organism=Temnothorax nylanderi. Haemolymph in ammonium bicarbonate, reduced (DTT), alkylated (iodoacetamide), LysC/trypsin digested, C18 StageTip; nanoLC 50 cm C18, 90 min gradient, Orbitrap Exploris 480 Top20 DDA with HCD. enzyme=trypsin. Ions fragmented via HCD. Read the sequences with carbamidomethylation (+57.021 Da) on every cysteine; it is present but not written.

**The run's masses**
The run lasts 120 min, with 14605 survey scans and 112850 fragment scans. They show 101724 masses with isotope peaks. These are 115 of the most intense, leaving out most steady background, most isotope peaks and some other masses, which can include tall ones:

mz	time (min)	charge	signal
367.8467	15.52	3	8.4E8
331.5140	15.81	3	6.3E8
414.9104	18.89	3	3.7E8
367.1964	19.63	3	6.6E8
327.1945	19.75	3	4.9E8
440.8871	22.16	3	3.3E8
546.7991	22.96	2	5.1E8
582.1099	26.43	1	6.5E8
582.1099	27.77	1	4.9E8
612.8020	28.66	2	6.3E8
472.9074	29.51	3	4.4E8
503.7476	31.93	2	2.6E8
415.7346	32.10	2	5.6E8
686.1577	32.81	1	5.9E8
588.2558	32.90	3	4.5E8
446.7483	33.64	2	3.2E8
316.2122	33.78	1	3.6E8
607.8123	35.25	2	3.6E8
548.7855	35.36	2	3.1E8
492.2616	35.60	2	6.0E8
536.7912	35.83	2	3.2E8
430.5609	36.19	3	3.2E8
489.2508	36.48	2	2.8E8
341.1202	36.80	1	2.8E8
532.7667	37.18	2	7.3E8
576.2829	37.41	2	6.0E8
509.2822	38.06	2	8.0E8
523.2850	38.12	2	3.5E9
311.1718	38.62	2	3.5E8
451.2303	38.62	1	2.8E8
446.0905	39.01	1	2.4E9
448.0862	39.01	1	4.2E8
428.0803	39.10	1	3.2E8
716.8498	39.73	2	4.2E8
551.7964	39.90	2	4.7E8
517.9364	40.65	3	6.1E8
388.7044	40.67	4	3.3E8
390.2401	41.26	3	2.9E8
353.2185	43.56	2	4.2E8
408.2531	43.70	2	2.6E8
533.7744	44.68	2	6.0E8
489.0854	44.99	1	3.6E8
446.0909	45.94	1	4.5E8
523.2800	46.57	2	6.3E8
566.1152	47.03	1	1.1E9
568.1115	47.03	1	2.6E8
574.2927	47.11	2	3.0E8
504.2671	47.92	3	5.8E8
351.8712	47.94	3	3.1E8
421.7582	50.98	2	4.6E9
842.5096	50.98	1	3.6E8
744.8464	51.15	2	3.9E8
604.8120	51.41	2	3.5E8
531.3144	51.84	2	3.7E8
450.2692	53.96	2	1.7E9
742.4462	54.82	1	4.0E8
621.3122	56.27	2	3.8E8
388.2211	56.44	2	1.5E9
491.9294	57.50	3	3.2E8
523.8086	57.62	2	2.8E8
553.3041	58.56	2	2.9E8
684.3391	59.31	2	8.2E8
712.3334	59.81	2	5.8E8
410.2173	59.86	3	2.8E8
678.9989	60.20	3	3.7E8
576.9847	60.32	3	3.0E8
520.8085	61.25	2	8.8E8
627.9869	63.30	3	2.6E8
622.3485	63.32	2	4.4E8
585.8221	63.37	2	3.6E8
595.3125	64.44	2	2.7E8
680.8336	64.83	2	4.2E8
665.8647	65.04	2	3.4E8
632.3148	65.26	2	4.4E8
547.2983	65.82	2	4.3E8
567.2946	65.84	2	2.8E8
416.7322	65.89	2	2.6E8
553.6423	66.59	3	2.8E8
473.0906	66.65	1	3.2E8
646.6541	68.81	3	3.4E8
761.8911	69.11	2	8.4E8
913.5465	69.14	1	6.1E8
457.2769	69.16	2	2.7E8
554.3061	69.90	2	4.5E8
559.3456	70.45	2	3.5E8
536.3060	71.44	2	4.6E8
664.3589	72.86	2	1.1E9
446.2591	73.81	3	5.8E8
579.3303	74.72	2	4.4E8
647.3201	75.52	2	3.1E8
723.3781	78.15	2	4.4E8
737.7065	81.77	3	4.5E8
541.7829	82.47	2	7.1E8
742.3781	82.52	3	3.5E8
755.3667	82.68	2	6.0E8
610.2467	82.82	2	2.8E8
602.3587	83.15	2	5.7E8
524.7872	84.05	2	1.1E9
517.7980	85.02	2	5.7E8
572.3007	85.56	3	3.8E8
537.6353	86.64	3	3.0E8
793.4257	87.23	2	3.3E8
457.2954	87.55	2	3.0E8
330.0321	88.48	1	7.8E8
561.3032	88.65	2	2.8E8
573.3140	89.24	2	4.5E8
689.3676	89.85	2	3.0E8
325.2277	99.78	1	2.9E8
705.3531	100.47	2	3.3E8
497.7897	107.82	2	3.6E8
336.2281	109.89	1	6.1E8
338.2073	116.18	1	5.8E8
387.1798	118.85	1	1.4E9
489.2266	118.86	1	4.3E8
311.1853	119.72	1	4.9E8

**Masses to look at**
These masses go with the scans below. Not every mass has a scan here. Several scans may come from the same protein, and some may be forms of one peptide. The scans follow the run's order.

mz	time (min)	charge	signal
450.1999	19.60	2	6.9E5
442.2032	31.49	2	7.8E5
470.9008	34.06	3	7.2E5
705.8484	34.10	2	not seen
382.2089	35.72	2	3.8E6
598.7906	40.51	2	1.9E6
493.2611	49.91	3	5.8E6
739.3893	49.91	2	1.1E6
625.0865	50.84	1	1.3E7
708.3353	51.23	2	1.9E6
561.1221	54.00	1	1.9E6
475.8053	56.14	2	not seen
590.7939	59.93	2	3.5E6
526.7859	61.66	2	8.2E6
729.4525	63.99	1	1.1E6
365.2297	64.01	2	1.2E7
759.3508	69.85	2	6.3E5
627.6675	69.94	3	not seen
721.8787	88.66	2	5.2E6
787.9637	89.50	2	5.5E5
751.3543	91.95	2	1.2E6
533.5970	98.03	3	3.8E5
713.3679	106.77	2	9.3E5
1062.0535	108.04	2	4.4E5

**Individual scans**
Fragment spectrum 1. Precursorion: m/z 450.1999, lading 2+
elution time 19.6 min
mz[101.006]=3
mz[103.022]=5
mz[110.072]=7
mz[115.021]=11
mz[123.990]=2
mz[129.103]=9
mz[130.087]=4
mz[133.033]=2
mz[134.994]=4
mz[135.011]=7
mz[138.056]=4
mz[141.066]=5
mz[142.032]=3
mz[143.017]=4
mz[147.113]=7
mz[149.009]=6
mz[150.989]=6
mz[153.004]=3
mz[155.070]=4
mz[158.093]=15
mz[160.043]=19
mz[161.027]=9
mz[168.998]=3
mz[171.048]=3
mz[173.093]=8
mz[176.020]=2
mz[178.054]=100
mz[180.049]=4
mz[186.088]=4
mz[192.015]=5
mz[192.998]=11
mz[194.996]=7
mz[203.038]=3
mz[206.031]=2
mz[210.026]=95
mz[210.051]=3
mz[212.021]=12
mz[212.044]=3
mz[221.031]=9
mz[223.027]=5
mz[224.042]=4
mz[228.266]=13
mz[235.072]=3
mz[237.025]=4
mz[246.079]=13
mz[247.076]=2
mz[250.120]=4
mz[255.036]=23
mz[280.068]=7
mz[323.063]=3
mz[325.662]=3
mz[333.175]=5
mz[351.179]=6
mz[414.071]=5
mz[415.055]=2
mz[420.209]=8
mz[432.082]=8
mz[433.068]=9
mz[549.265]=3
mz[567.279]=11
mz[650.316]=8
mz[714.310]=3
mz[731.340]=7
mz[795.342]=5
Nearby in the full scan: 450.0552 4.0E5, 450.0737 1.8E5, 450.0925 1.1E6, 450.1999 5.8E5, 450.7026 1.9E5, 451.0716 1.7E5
What each peak is:
158.093 → a(2)
567.279 → y(5)
129.103 → y(1)-H2O
420.209 → y(4)
650.316 → y(6)-CH4SO
147.113 → y(1)
333.175 → y(3)
130.087 → y(1)-NH3
186.088 → b(2)
714.310 → y(6)
549.265 → y(5)-H2O
Best hit: NAM[+15.9949]FSGEK
Chance of being right: 0.90
Other possibilities: none

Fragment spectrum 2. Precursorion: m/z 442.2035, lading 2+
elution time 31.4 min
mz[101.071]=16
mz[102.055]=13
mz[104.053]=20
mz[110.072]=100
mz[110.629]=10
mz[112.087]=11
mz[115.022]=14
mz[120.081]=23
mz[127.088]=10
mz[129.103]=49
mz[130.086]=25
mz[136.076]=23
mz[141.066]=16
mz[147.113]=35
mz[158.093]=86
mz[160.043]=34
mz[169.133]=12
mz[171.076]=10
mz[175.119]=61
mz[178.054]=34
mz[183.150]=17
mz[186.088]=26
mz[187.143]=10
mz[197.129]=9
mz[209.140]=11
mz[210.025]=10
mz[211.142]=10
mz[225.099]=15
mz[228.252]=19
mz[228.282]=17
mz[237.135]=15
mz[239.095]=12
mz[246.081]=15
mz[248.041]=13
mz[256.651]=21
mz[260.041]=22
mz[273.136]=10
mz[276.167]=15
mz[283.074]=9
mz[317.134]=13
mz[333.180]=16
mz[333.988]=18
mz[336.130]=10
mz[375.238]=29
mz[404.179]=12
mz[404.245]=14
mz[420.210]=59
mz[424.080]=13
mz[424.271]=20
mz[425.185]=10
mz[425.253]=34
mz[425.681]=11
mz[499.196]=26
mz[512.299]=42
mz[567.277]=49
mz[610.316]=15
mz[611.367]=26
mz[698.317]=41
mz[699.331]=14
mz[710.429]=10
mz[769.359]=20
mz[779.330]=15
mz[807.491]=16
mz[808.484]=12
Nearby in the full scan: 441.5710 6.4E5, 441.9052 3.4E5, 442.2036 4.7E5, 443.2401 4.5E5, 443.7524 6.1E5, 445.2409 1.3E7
Relative to scan 1, the neutral mass is about 15.99 Da lighter. Recurring here: scan 1's b(2), y(1), y(3), y(4) and y(5). Shifted by that mass: scan 1's y(6) to 698.317.
What each peak is:
158.093 → a(2)
420.210 → y(4)
567.277 → y(5)
129.103 → y(1)-H2O
698.317 → y(6)
147.113 → y(1)
186.088 → b(2)
130.086 → y(1)-NH3
120.081 → immonium F
104.053 → immonium M
769.359 → y(7)
333.180 → y(3)
102.055 → immonium E
Best hit: NAMFSGEK
Chance of being right: 0.99
Other possibilities: none

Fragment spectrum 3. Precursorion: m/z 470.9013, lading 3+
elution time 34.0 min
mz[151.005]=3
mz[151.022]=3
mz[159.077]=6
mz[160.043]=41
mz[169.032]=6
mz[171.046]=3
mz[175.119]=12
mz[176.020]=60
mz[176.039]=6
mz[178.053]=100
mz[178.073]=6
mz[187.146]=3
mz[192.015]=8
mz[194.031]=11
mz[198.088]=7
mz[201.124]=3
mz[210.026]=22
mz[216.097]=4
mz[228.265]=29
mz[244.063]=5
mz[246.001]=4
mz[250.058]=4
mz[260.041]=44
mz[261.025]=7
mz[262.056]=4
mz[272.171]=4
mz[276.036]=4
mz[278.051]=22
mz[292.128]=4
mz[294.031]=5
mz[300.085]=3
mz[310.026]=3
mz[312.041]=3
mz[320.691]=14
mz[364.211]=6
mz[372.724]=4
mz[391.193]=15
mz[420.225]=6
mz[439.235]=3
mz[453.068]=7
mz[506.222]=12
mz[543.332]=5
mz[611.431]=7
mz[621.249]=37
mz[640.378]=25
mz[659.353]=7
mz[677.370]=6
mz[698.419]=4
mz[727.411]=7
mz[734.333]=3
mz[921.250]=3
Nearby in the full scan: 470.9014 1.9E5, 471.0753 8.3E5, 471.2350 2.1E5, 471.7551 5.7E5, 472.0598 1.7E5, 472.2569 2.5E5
What each peak is:
621.249 → y(5)
391.193 → y(3)
506.222 → y(4)
175.119 → y(1)
659.353 → b(6)-H2O
677.370 → b(6)
420.225 → b(3)
734.333 → y(6)
Best hit: KYQVGTIDDSER
Chance of being right: 0.99
Other possibilities: none

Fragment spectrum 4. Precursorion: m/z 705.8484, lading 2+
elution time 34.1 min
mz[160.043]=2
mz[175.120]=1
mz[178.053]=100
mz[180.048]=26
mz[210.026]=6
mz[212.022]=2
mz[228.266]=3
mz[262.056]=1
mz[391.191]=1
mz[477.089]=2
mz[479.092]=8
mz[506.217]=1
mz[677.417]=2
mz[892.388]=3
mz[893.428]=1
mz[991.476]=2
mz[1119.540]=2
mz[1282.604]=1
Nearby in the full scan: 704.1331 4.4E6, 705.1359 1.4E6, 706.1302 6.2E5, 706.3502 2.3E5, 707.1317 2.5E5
Same neutral mass as scan 3, in a different charge state and at about the same time. Shared peaks include scan 3's y(1), y(3) and y(4).
What each peak is:
892.388 → y(8)
1119.540 → y(10)
991.476 → y(9)
506.217 → y(4)
175.120 → y(1)
1282.604 → y(11)
391.191 → y(3)
Best hit: KYQVGTIDDSER
Chance of being right: 0.90
Other possibilities: none

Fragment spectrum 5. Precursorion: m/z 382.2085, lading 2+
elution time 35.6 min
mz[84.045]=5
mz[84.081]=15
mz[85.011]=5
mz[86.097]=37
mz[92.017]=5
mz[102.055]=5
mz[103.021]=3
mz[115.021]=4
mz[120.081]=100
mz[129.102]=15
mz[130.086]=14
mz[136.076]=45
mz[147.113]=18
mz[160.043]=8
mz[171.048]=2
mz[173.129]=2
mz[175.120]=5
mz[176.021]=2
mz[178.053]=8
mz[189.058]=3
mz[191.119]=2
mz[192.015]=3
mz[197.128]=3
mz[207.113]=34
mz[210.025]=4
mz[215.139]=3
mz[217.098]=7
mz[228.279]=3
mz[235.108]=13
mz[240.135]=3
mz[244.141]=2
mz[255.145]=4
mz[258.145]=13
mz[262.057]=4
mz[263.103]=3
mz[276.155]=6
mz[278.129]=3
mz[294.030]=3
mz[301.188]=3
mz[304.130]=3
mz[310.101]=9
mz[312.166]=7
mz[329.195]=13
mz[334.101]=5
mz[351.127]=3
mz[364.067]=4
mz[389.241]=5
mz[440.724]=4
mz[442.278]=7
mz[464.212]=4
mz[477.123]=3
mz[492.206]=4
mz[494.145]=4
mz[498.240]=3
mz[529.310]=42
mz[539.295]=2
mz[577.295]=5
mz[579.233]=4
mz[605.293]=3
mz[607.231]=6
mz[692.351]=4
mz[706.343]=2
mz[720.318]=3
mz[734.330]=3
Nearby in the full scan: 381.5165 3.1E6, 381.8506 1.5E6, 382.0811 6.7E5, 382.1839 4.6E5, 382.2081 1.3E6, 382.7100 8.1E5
What each peak is:
136.076 → immonium Y
529.310 → y(5)
86.097 → immonium L/I
207.113 → a(2)
235.108 → b(2)
329.195 → y(3)
258.145 → internal-SIG
217.098 → b(2)-H2O
312.166 → y(3)-NH3
442.278 → y(4)
175.120 → y(1)
255.145 → y(2)-NH3
240.135 → internal-SIG-H2O
304.130 → b(3)-H2O
Best hit: AYSIGPR
Chance of being right: 0.90
Other possibilities: none

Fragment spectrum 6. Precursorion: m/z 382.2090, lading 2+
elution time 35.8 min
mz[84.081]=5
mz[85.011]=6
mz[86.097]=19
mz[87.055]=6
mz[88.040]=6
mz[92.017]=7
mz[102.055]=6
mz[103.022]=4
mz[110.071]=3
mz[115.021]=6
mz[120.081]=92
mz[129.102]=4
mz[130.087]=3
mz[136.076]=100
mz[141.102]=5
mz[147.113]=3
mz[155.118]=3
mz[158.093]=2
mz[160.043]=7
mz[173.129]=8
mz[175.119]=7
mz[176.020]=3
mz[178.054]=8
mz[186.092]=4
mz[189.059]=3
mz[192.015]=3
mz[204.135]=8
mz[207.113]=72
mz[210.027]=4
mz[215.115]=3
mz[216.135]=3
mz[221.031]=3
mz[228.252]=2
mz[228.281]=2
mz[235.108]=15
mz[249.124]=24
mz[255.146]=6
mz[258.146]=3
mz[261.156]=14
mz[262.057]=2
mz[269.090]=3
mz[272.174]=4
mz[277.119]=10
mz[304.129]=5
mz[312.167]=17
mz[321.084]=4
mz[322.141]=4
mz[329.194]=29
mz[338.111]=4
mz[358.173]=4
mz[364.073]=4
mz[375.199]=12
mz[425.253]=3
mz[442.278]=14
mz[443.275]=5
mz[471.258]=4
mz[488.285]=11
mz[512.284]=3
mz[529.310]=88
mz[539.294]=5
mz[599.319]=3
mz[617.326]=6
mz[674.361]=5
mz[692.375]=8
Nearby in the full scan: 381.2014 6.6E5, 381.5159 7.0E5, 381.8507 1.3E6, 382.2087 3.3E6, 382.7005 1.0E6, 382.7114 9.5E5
Same precursor as scan 5 and at about the same time. Recurring here: scan 5's b(2), y(1), y(3), y(4) and y(5).
What each peak is:
136.076 → immonium Y
529.310 → y(5)
207.113 → a(2)
329.194 → y(3)
86.097 → immonium L/I
312.167 → y(3)-NH3
235.108 → b(2)
442.278 → y(4)
692.375 → y(6)
175.119 → y(1)
255.146 → y(2)-NH3
674.361 → y(6)-H2O
304.129 → b(3)-H2O
322.141 → b(3)
272.174 → y(2)
425.253 → y(4)-NH3
512.284 → y(5)-NH3
258.146 → internal-SIG
158.093 → y(1)-NH3
Best hit: AYSIGPR
Chance of being right: 0.99
Other possibilities: none

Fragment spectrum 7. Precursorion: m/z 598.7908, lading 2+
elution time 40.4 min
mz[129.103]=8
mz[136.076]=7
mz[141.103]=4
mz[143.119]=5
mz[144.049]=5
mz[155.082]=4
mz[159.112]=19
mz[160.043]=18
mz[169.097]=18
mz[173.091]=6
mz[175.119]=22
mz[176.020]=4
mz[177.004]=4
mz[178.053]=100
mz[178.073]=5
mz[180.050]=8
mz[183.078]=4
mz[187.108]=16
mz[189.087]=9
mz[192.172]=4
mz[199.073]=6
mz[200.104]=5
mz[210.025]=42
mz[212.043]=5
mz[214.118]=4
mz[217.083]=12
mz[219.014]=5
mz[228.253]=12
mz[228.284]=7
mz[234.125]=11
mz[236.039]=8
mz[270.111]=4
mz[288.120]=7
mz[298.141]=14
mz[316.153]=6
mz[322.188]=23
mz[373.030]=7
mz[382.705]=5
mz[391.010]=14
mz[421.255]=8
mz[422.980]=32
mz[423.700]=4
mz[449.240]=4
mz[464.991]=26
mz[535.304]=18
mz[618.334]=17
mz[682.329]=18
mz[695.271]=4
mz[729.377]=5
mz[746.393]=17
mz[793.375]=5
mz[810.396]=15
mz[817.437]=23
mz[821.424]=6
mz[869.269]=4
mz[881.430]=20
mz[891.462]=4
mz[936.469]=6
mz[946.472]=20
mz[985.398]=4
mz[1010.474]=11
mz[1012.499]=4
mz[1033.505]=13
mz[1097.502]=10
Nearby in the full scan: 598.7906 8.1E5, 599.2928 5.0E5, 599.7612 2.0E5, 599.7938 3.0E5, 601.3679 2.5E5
What each peak is:
322.188 → y(2)
817.437 → y(7)-CH4SO
175.119 → y(1)
881.430 → y(7)
946.472 → y(8)-CH4SO
159.112 → a(2)
535.304 → y(4)
169.097 → b(2)-H2O
682.329 → y(5)
746.393 → y(6)-CH4SO
618.334 → y(5)-CH4SO
187.108 → b(2)
810.396 → y(6)
298.141 → b(3)-H2O
1033.505 → y(9)-CH4SO
1010.474 → y(8)
1097.502 → y(9)
421.255 → y(3)
288.120 → internal-SEA
316.153 → b(3)
793.375 → y(6)-NH3
270.111 → internal-SEA-H2O
Best hit: VSEAQM[+15.9949]NVFR
Chance of being right: 0.99
Other possibilities: none

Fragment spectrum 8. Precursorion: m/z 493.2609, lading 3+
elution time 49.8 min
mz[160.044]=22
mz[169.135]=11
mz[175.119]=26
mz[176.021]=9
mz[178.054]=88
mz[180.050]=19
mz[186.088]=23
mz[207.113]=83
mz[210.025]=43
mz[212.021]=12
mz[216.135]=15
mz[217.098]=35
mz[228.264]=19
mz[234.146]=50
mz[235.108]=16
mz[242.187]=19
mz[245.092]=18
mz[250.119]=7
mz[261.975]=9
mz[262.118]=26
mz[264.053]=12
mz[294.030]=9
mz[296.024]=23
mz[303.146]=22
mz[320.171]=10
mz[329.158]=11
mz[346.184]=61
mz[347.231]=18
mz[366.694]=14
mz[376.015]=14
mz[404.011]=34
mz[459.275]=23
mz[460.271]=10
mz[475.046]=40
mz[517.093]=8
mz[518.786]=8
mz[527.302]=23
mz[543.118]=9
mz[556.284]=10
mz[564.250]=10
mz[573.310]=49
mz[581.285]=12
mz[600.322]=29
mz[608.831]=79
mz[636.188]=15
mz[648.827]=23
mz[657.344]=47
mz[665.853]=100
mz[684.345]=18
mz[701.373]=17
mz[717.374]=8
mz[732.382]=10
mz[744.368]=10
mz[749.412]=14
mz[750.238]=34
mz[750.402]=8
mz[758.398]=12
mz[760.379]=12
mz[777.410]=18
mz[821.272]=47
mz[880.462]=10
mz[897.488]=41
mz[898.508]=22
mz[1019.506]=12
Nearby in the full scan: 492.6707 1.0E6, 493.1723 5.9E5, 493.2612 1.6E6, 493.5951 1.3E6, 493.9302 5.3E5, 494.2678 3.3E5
What each peak is:
665.853 → y(11)^2
608.831 → y(10)^2
346.184 → y(3)
573.310 → y(5)
657.344 → y(11)-NH3^2
897.488 → y(8)
600.322 → y(10)-NH3^2
175.119 → y(1)
262.118 → b(2)
459.275 → y(4)
527.302 → y(9)^2
245.092 → b(2)-NH3
684.345 → y(6)-NH3
777.410 → b(6)
701.373 → y(6)
749.412 → a(6)
760.379 → b(6)-NH3
1019.506 → b(8)
581.285 → b(4)
329.158 → y(3)-NH3
564.250 → b(4)-NH3
880.462 → y(8)-NH3
556.284 → y(5)-NH3
320.171 → internal-YR
518.786 → y(9)-NH3^2
Best hit: FNYRPVQNLGNR
Chance of being right: 0.99
Other possibilities: none

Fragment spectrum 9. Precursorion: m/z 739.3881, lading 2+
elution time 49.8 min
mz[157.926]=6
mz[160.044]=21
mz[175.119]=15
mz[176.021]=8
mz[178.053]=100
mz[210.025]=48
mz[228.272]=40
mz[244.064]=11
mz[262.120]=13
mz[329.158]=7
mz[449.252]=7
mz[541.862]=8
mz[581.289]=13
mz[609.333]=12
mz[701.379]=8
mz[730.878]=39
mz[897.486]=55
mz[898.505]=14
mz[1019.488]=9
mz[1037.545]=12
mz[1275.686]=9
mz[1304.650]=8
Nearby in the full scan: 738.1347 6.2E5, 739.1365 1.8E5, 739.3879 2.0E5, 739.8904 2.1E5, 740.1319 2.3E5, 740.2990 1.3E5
Same neutral mass as scan 8, in a different charge state and at about the same time. The peaks in common include scan 8's b(2), b(4), b(8), y(1), y(6) and y(8).
What each peak is:
897.486 → y(8)
730.878 → precursor-NH3^2
175.119 → y(1)
262.120 → b(2)
581.289 → b(4)
1019.488 → b(8)
701.379 → y(6)
449.252 → y(8)^2
329.158 → y(3)-NH3
Best hit: FNYRPVQNLGNR
Chance of being right: 0.90
Other possibilities: none

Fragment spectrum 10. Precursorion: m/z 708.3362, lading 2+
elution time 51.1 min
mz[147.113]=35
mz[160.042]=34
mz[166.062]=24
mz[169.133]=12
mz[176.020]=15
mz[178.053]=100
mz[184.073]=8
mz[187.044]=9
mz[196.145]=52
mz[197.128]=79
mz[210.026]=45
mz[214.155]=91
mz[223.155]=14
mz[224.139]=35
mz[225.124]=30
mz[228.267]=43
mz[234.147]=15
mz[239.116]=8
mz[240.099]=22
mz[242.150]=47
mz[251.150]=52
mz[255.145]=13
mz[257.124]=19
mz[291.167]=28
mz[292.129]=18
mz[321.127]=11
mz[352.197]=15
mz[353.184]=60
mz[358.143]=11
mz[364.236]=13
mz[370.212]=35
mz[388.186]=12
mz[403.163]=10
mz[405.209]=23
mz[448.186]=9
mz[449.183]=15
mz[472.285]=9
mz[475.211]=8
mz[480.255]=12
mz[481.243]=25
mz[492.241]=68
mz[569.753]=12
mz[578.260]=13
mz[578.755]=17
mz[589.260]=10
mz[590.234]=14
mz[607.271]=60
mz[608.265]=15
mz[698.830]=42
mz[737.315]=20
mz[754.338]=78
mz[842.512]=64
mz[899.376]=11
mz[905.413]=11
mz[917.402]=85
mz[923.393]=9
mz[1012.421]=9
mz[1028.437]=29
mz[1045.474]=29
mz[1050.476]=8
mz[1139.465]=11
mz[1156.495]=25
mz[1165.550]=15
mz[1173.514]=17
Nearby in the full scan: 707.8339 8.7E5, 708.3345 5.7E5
What each peak is:
214.155 → a(2)
917.402 → y(8)
754.338 → y(7)
492.241 → y(5)
353.184 → b(3)-NH3
607.271 → y(6)
242.150 → b(2)
698.830 → precursor-H2O^2
224.139 → b(2)-H2O
370.212 → b(3)
147.113 → y(1)
225.124 → b(2)-NH3
1028.437 → y(9)-NH3
1045.474 → y(9)
291.167 → y(3)
481.243 → b(4)-NH3
1156.495 → y(10)-NH3
405.209 → y(4)
737.315 → y(7)-NH3
257.124 → internal-QQ
292.129 → internal-QY
1173.514 → y(10)
578.755 → y(10)-NH3^2
352.197 → b(3)-H2O
234.147 → y(2)
590.234 → y(6)-NH3
578.260 → y(10)-H2O^2
388.186 → y(4)-NH3
480.255 → b(4)-H2O
905.413 → b(7)-H2O
589.260 → y(6)-H2O
475.211 → y(5)-NH3
Best hit: QLQQYFDSNGSK as its M+1 isotope
Chance of being right: 0.99
Other possibilities: none

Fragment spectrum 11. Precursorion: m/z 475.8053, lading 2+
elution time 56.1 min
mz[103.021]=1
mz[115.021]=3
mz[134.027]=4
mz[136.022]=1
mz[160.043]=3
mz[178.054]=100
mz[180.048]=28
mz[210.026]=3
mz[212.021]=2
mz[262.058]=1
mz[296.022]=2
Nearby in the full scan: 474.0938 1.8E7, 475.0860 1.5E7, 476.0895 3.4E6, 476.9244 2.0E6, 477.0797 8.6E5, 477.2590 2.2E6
What each peak is: nothing assigned
Best hit: VLIILHDK
Chance of being right: 0.60
Other possibilities: none of these (prob. 0.40)

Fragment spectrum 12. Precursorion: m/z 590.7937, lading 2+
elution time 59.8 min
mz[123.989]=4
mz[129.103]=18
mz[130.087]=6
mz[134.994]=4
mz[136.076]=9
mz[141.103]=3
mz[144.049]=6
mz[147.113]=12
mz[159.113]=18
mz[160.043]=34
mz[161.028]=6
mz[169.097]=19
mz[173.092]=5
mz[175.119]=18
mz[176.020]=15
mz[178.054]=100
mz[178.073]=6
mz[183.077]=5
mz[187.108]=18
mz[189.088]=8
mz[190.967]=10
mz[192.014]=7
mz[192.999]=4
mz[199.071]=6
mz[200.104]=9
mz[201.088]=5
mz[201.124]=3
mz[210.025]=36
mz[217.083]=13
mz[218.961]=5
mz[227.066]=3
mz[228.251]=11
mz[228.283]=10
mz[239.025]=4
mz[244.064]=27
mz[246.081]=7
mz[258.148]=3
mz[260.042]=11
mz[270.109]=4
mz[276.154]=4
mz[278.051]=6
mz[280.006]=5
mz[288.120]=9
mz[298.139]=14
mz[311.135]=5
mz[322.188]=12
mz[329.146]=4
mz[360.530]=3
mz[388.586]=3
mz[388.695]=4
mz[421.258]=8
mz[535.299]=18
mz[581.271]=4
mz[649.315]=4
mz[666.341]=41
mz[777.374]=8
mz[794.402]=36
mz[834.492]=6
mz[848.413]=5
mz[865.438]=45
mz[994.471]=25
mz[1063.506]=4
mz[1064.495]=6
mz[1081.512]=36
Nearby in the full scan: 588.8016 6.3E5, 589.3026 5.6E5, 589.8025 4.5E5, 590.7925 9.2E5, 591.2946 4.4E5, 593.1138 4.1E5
Against scan 7, this peptide measures about 15.99 Da lighter. Recurring here: that scan's b(2), y(1), y(2), y(3) and y(4). Moved by the same mass: scan 7's y(5) to 666.341, y(6) to 794.402, y(7) to 865.438, y(8) to 994.471, y(9) to 1081.512.
What each peak is:
865.438 → y(7)
666.341 → y(5)
794.402 → y(6)
1081.512 → y(9)
994.471 → y(8)
169.097 → b(2)-H2O
159.113 → a(2)
175.119 → y(1)
535.299 → y(4)
187.108 → b(2)
298.139 → b(3)-H2O
217.083 → internal-SE
322.188 → y(2)
288.120 → internal-SEA
200.104 → internal-AQ
189.088 → internal-SE-CO
421.258 → y(3)
777.374 → y(6)-NH3
1064.495 → y(9)-NH3
199.071 → internal-SE-H2O
848.413 → y(7)-NH3
311.135 → internal-EAQ-H2O
201.088 → internal-EA
183.077 → internal-EA-H2O
173.092 → internal-EA-CO
1063.506 → y(9)-H2O
329.146 → internal-EAQ
649.315 → y(5)-NH3
270.109 → internal-SEA-H2O
Best hit: VSEAQMNVFR
Chance of being right: 0.99
Other possibilities: none

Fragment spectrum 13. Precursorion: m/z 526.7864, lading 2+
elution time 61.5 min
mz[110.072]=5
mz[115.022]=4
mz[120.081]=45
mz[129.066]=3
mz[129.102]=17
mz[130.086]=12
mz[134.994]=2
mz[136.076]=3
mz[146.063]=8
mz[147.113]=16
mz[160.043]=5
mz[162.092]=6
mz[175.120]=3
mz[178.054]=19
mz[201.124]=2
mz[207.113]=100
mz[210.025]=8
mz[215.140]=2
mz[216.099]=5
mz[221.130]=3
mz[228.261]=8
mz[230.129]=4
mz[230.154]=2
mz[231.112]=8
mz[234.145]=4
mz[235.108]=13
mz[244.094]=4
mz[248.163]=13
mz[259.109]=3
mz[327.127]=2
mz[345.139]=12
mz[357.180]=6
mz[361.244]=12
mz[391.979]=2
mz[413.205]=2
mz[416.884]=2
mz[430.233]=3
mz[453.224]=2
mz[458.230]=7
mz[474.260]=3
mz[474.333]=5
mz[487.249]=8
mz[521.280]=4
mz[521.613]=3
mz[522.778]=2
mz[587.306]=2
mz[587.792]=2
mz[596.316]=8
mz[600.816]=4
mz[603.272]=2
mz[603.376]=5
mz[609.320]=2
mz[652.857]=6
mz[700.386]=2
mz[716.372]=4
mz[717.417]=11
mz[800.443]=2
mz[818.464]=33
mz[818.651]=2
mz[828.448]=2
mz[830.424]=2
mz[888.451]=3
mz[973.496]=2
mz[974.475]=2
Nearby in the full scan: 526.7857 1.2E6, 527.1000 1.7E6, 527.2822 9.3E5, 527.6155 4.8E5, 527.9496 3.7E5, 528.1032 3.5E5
What each peak is:
207.113 → a(2)
120.081 → immonium F
818.464 → y(7)
129.102 → y(1)-H2O
147.113 → y(1)
235.108 → b(2)
248.163 → y(2)
130.086 → y(1)-NH3
361.244 → y(3)
345.139 → internal-TNE
717.417 → y(6)
357.180 → internal-NEI
216.099 → internal-TN
603.376 → y(5)
474.333 → y(4)
244.094 → internal-NE
888.451 → b(8)-H2O
474.260 → y(8)-H2O^2
230.154 → y(2)-H2O
700.386 → y(6)-NH3
215.140 → internal-LT
800.443 → y(7)-H2O
Best hit: SFTNEILTK
Chance of being right: 0.99
Other possibilities: none

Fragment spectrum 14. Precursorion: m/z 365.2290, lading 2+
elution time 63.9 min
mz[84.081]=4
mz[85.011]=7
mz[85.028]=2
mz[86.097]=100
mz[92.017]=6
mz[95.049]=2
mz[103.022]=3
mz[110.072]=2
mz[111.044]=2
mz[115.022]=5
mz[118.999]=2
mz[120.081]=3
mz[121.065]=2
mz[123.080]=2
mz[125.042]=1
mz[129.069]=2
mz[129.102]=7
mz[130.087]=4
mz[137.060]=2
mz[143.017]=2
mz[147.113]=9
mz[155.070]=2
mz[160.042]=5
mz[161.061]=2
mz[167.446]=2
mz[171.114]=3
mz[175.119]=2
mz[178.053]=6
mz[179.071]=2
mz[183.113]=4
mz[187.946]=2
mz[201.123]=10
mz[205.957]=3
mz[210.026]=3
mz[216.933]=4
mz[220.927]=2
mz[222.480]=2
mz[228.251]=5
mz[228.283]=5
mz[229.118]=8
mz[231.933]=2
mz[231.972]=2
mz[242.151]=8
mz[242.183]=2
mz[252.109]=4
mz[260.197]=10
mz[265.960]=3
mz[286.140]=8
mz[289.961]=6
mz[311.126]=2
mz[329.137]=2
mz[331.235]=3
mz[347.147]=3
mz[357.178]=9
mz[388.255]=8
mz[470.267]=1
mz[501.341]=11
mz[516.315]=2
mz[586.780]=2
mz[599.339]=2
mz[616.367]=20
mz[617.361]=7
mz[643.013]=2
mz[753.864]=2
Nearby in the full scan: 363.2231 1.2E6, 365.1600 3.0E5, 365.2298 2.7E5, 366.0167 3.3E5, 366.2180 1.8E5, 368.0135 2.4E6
What each peak is:
86.097 → immonium L/I
616.367 → y(6)
501.341 → y(5)
201.123 → a(2)
260.197 → y(2)
357.178 → internal-DLGA
147.113 → y(1)
388.255 → y(4)
286.140 → internal-DLG
229.118 → b(2)
242.151 → internal-LGA
129.102 → y(1)-H2O
130.087 → y(1)-NH3
84.081 → immonium K-NH3
171.114 → internal-LG
331.235 → y(3)
599.339 → y(6)-NH3
Best hit: IDLGALK
Chance of being right: 0.99
Other possibilities: none

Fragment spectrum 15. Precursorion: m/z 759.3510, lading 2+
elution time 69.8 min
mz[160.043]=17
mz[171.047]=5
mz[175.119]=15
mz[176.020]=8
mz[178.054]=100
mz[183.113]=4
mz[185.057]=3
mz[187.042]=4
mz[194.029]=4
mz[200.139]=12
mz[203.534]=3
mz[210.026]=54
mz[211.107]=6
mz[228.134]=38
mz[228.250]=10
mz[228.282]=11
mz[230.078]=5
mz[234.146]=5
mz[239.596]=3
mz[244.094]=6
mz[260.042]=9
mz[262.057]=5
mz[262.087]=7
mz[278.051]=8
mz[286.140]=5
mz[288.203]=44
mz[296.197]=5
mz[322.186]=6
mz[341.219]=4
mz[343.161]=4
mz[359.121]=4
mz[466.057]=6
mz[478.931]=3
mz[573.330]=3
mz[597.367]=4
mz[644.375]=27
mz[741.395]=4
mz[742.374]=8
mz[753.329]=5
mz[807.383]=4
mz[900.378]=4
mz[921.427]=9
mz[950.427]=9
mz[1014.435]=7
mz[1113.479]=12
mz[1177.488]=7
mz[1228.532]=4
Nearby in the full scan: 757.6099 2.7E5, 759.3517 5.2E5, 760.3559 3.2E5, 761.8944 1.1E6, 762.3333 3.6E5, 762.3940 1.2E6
What each peak is:
228.134 → b(2)
1113.479 → y(9)-CH4SO
200.139 → a(2)
950.427 → y(8)-CH4SO
1177.488 → y(9)
211.107 → b(2)-NH3
234.146 → y(2)
341.219 → b(3)
900.378 → y(7)
Best hit: INIYNM[+15.9949]FQEDSK
Chance of being right: 0.99
Other possibilities: none

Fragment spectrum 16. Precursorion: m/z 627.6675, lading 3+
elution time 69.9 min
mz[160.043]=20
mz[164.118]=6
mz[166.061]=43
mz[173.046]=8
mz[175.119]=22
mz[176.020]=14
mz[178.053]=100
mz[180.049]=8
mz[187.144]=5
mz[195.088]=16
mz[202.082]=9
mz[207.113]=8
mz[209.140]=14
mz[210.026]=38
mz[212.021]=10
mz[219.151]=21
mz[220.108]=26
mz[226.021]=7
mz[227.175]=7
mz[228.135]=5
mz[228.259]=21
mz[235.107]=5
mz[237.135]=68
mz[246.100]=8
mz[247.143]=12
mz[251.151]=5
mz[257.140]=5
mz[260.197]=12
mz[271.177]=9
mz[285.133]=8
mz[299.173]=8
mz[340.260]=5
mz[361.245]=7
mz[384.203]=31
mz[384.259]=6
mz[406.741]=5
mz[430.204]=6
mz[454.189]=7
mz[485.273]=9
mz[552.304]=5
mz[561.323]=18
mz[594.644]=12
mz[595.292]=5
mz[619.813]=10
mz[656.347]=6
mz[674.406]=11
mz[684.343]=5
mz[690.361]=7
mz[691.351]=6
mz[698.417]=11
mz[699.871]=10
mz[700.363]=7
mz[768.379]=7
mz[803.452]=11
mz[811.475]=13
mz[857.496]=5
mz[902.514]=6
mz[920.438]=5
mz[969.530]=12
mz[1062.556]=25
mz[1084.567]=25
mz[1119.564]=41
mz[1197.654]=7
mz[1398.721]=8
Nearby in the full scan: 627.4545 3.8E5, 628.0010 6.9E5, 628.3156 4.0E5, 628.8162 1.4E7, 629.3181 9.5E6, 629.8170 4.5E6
What each peak is:
237.135 → b(2)
384.203 → b(3)
1084.567 → y(10)
561.323 → y(5)
209.140 → a(2)
811.475 → y(7)
594.644 → y(16)^3
260.197 → y(2)
969.530 → y(9)
674.406 → y(6)
699.871 → y(13)^2
485.273 → y(9)^2
1398.721 → y(13)
361.245 → y(3)
1197.654 → y(11)
656.347 → y(12)^2
691.351 → y(13)-NH3^2
684.343 → b(6)
595.292 → b(11)-H2O^2
Best hit: VHFVSNIDGTHIAETLK
Chance of being right: 0.99
Other possibilities: none

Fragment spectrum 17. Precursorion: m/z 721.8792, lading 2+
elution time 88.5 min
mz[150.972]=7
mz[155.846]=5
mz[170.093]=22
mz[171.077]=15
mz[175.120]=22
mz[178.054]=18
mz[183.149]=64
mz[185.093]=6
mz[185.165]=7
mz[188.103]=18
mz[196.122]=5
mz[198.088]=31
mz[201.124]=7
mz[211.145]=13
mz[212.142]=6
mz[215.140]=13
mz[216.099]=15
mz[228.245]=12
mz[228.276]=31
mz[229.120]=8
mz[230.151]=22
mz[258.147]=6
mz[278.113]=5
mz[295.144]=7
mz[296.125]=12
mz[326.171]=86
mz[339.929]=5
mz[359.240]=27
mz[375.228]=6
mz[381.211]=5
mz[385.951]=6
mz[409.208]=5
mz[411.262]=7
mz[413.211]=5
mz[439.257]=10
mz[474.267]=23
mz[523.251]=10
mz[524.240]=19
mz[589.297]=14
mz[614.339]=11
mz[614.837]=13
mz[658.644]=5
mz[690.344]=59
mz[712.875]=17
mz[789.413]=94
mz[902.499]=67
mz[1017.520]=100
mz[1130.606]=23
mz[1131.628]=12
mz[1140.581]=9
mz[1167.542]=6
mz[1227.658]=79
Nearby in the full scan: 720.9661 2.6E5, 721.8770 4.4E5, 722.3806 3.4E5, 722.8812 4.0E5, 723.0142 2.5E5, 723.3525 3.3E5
What each peak is:
1017.520 → y(9)
789.413 → y(7)
326.171 → internal-PID
1227.658 → y(11)
902.499 → y(8)
183.149 → internal-PI-CO
690.344 → y(6)
198.088 → b(2)-H2O
359.240 → y(3)
474.267 → y(4)
1130.606 → y(10)
175.120 → y(1)
524.240 → b(5)-NH3
188.103 → a(2)
712.875 → precursor-H2O^2
216.099 → b(2)
589.297 → y(5)
211.145 → internal-PI
614.837 → y(11)^2 isotope
296.125 → b(3)-NH3
614.339 → y(11)^2
439.257 → internal-PIDI
523.251 → b(5)-H2O
229.120 → internal-ID
295.144 → b(3)-H2O
201.124 → internal-VT
185.093 → internal-SP
409.208 → b(4)-NH3
Best hit: QSPIDIVTDDAIR
Chance of being right: 0.99
Other possibilities: none

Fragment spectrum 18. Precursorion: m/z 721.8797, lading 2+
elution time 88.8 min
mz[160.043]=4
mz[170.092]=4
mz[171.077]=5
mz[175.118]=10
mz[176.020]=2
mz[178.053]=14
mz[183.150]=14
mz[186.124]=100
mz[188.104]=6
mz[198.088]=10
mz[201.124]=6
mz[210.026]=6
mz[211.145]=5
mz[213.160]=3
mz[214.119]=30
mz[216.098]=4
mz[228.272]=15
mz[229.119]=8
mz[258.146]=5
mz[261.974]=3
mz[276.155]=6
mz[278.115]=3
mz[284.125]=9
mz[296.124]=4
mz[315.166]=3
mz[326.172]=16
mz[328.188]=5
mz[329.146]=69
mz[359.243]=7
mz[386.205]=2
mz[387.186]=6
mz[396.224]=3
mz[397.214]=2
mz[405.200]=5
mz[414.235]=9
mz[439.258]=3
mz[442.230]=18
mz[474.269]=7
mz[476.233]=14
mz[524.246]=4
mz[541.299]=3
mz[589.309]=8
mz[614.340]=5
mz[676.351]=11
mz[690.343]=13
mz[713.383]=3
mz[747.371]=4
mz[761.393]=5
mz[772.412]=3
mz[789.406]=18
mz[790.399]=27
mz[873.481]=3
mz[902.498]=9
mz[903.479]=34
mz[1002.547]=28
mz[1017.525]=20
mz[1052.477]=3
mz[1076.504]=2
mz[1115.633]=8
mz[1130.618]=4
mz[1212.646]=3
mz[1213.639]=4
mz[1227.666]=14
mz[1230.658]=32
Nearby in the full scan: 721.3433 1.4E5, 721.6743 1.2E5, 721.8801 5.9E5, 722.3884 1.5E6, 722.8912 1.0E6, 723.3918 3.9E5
The same precursor as scan 17 and at about the same time. Shared peaks include that scan's y(4), y(6), y(7), y(8), y(9), y(10), y(11) and y(11)^2.
What each peak is:
1017.525 → y(9)
789.406 → y(7)
1227.666 → y(11)
690.343 → y(6)
175.118 → y(1)
198.088 → b(2)-H2O
902.498 → y(8)
474.269 → y(4)
359.243 → y(3)
188.104 → a(2)
614.340 → y(11)^2
1130.618 → y(10)
216.098 → b(2)
296.124 → b(3)-NH3
386.205 → y(7)-H2O^2
Best hit: QSPIDIVTDDAIR
Chance of being right: 0.99
Other possibilities: none

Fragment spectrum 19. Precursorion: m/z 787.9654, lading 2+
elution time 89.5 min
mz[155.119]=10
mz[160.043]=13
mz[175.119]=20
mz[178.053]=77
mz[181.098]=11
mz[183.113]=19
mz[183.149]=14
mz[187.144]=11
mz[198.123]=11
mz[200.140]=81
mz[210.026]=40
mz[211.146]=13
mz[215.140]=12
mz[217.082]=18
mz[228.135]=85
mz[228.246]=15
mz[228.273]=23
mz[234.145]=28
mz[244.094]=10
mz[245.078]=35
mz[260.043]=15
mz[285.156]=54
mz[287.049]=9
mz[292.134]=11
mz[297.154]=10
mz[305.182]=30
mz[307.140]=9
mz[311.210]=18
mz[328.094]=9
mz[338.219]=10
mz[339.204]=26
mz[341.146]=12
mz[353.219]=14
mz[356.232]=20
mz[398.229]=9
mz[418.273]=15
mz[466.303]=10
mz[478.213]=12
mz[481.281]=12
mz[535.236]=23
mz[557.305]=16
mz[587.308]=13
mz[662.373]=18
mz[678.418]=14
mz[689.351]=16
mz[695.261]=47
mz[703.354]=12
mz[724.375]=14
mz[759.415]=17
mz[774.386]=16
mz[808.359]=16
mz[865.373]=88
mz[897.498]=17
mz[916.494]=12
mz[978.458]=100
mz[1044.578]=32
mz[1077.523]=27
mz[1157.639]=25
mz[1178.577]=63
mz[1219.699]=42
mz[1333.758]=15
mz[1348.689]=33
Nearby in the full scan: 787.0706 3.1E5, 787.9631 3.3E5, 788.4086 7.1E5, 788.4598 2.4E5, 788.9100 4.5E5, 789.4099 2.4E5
What each peak is:
1219.699 → y(11)
1044.578 → b(9)
305.182 → y(3)
234.145 → y(2)
339.204 → b(3)-NH3
1157.639 → b(10)
356.232 → b(3)
897.498 → b(8)
1333.758 → y(12)
418.273 → y(4)
678.418 → y(6)
338.219 → b(3)-H2O
Best hit: KLNPETTLFIIASK
Chance of being right: 0.99
Other possibilities: none
Probable co-eluting peptide: NLGLTVIGICGSDEK/2 at m/z 788.41, with b(2) 228.135, b(3) 285.156, y(4) 478.213, y(5) 535.236, y(7) 808.359, y(8) 865.373, y(9) 978.458, y(10) 1077.523, y(11) 1178.577, y(13) 1348.689

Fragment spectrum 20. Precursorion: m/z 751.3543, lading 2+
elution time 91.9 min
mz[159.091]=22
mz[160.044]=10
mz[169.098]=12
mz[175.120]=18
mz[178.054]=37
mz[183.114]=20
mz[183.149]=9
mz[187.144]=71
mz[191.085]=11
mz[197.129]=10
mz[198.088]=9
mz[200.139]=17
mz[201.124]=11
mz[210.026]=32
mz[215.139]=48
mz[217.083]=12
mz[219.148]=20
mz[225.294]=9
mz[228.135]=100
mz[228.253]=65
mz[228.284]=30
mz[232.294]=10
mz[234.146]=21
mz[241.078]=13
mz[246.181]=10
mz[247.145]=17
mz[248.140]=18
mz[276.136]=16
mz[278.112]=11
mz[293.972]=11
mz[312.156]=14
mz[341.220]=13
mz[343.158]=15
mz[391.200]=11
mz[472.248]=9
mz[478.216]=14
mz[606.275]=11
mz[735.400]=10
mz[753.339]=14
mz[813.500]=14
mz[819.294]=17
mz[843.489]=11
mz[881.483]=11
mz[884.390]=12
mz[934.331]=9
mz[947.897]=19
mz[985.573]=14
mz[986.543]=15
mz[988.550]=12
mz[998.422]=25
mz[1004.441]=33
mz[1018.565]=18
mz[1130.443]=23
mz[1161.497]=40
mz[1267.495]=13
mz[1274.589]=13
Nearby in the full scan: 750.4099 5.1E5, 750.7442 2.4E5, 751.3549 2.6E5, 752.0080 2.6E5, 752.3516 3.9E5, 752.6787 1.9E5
Compared with scan 15, the neutral mass is about 15.99 Da lighter. Recurring here: that scan's b(2), b(3) and y(2). Moved by the same mass: that scan's y(7) to 884.390, y(9) to 1161.497.
What each peak is:
228.135 → b(2)
1161.497 → y(9)
998.422 → y(8)
234.146 → y(2)
200.139 → a(2)
753.339 → y(6)
478.216 → y(4)
1274.589 → y(10)
341.220 → b(3)
884.390 → y(7)
391.200 → internal-NIY
606.275 → y(5)
Best hit: INIYNMFQEDSK
Chance of being right: 0.99
Other possibilities: none

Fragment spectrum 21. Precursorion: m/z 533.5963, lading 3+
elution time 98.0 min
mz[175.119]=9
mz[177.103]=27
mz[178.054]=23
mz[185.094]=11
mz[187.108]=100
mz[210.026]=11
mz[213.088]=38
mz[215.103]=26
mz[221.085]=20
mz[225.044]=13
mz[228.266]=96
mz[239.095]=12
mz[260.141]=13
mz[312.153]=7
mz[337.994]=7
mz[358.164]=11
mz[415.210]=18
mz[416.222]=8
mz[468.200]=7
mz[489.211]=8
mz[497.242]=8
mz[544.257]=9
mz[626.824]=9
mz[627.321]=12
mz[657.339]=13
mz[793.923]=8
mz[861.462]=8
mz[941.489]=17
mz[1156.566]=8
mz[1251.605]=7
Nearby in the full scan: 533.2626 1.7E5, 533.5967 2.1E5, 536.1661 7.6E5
What each peak is:
187.108 → a(2)
215.103 → b(2)
415.210 → y(3)
941.489 → y(8)
657.339 → y(5)
260.141 → y(2)-H2O
627.321 → y(11)^2 isotope
544.257 → y(4)
626.824 → y(11)^2
312.153 → internal-PDV
Best hit: DVMPDVNAVLEHMK as its M+1 isotope
Chance of being right: 0.90
Other possibilities: none

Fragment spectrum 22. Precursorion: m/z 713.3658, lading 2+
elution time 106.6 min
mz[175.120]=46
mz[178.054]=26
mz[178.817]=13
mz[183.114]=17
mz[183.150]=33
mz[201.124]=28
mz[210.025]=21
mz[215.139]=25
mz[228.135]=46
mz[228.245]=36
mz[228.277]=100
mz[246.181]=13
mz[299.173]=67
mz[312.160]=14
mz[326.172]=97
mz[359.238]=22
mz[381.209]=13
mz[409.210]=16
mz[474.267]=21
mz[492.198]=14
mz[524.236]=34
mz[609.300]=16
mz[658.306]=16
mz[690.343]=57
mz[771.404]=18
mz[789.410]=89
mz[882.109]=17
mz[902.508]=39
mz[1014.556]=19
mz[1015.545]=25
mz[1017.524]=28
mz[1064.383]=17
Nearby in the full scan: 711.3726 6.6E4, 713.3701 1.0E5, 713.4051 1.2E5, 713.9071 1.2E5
Relative to scan 17, this peptide measures about 17.03 Da lighter. The peaks in common include scan 17's y(1), y(3), y(4), y(6), y(7) and y(9).
What each peak is:
326.172 → internal-PID
789.410 → y(7)
690.343 → y(6)
175.120 → y(1)
524.236 → b(5)
1017.524 → y(9)
359.238 → y(3)
474.267 → y(4)
771.404 → y(7)-H2O
409.210 → b(4)
Best hit: [-17.0265]-QSPIDIVTDDAIR
Chance of being right: 0.99
Other possibilities: none

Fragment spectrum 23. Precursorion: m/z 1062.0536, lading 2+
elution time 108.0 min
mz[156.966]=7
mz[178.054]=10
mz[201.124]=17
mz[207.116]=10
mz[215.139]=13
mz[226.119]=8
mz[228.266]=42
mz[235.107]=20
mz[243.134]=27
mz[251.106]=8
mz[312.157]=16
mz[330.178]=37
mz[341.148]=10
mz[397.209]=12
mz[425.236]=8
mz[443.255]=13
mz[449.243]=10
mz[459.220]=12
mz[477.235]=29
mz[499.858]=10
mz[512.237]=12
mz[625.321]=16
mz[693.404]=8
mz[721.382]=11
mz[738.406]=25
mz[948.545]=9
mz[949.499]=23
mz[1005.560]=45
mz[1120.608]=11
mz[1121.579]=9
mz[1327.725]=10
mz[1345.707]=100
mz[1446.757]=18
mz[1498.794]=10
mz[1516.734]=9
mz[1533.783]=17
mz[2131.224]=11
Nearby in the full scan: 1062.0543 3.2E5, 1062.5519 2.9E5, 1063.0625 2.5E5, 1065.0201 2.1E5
What each peak is:
1345.707 → y(12)
1005.560 → y(9)
330.178 → b(3)-H2O
477.235 → b(4)
243.134 → internal-LE
738.406 → y(6)
235.107 → b(2)
1446.757 → y(13)
201.124 → internal-SL
1533.783 → y(14)
625.321 → y(5)
215.139 → internal-LE-CO
443.255 → internal-SLEL
512.237 → y(4)
459.220 → b(4)-H2O
397.209 → y(3)
721.382 → y(6)-NH3
1498.794 → b(14)
207.116 → a(2)
341.148 → internal-PQD
449.243 → a(4)
948.545 → y(8)
226.119 → internal-PQ
251.106 → internal-YS
Best hit: FSLELSTPQDGPILLDYSK
Chance of being right: 0.99
Other possibilities: none

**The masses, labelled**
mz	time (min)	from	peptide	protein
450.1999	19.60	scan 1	NAM[+15.9949]FSGEK	Glucose-6-phosphate isomerase (A0A6J1PKE6)
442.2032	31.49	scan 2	NAMFSGEK	Glucose-6-phosphate isomerase (A0A6J1PKE6)
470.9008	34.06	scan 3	KYQVGTIDDSER	Cytochrome b5-like (A0A6J1Q8T1)
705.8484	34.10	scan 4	KYQVGTIDDSER	Cytochrome b5-like (A0A6J1Q8T1)
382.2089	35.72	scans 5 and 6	AYSIGPR	Glucose-6-phosphate isomerase (A0A6J1PKE6)
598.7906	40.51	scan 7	VSEAQM[+15.9949]NVFR	Carbonic anhydrase 2-like (A0A6J1Q1P0)
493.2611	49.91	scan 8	FNYRPVQNLGNR	Carbonic anhydrase 2-like (A0A6J1Q1P0)
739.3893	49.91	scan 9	FNYRPVQNLGNR	Carbonic anhydrase 2-like (A0A6J1Q1P0)
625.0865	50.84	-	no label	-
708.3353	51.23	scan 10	QLQQYFDSNGSK as its M+1 isotope	Glucose-6-phosphate isomerase (A0A6J1PKE6)
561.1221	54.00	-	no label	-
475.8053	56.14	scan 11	VLIILHDK (uncertain)	Cytochrome b5-like (A0A6J1Q8T1), if the peptide is right
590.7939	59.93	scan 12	VSEAQMNVFR	Carbonic anhydrase 2-like (A0A6J1Q1P0)
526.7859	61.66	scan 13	SFTNEILTK	Glucose-6-phosphate isomerase (A0A6J1PKE6)
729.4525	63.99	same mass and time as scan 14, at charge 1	IDLGALK	Carbonic anhydrase 2-like (A0A6J1Q1P0)
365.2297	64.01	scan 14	IDLGALK	Carbonic anhydrase 2-like (A0A6J1Q1P0)
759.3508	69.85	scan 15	INIYNM[+15.9949]FQEDSK	Glucose-6-phosphate isomerase (A0A6J1PKE6)
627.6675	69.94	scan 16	VHFVSNIDGTHIAETLK	Glucose-6-phosphate isomerase (A0A6J1PKE6)
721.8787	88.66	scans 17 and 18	QSPIDIVTDDAIR	Carbonic anhydrase 2-like (A0A6J1Q1P0)
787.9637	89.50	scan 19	KLNPETTLFIIASK	Glucose-6-phosphate isomerase (A0A6J1PKE6)
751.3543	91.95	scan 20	INIYNMFQEDSK	Glucose-6-phosphate isomerase (A0A6J1PKE6)
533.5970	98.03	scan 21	DVMPDVNAVLEHMK as its M+1 isotope	Glucose-6-phosphate isomerase (A0A6J1PKE6)
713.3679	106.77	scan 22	[-17.0265]-QSPIDIVTDDAIR	Carbonic anhydrase 2-like (A0A6J1Q1P0)
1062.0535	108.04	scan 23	FSLELSTPQDGPILLDYSK	Glucose-6-phosphate isomerase (A0A6J1PKE6)

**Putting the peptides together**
- Scans 1, 2, 5, 6, 10, 13, 15, 16, 19, 20, 21 and 23: 9 peptides of Glucose-6-phosphate isomerase (LOC112453338, A0A6J1PKE6, Temnothorax curvispinosus). These scans cover residues 15-38, 43-61, 86-93, 121-143 and 177-214 of its 555 residues.
- Scans 7, 8, 9, 12, 14, 17, 18 and 22: 4 peptides of Carbonic anhydrase 2-like (LOC112457326, A0A6J1Q1P0, Temnothorax curvispinosus). These scans cover residues 47-66, 234-243 and 254-265 of its 302 residues.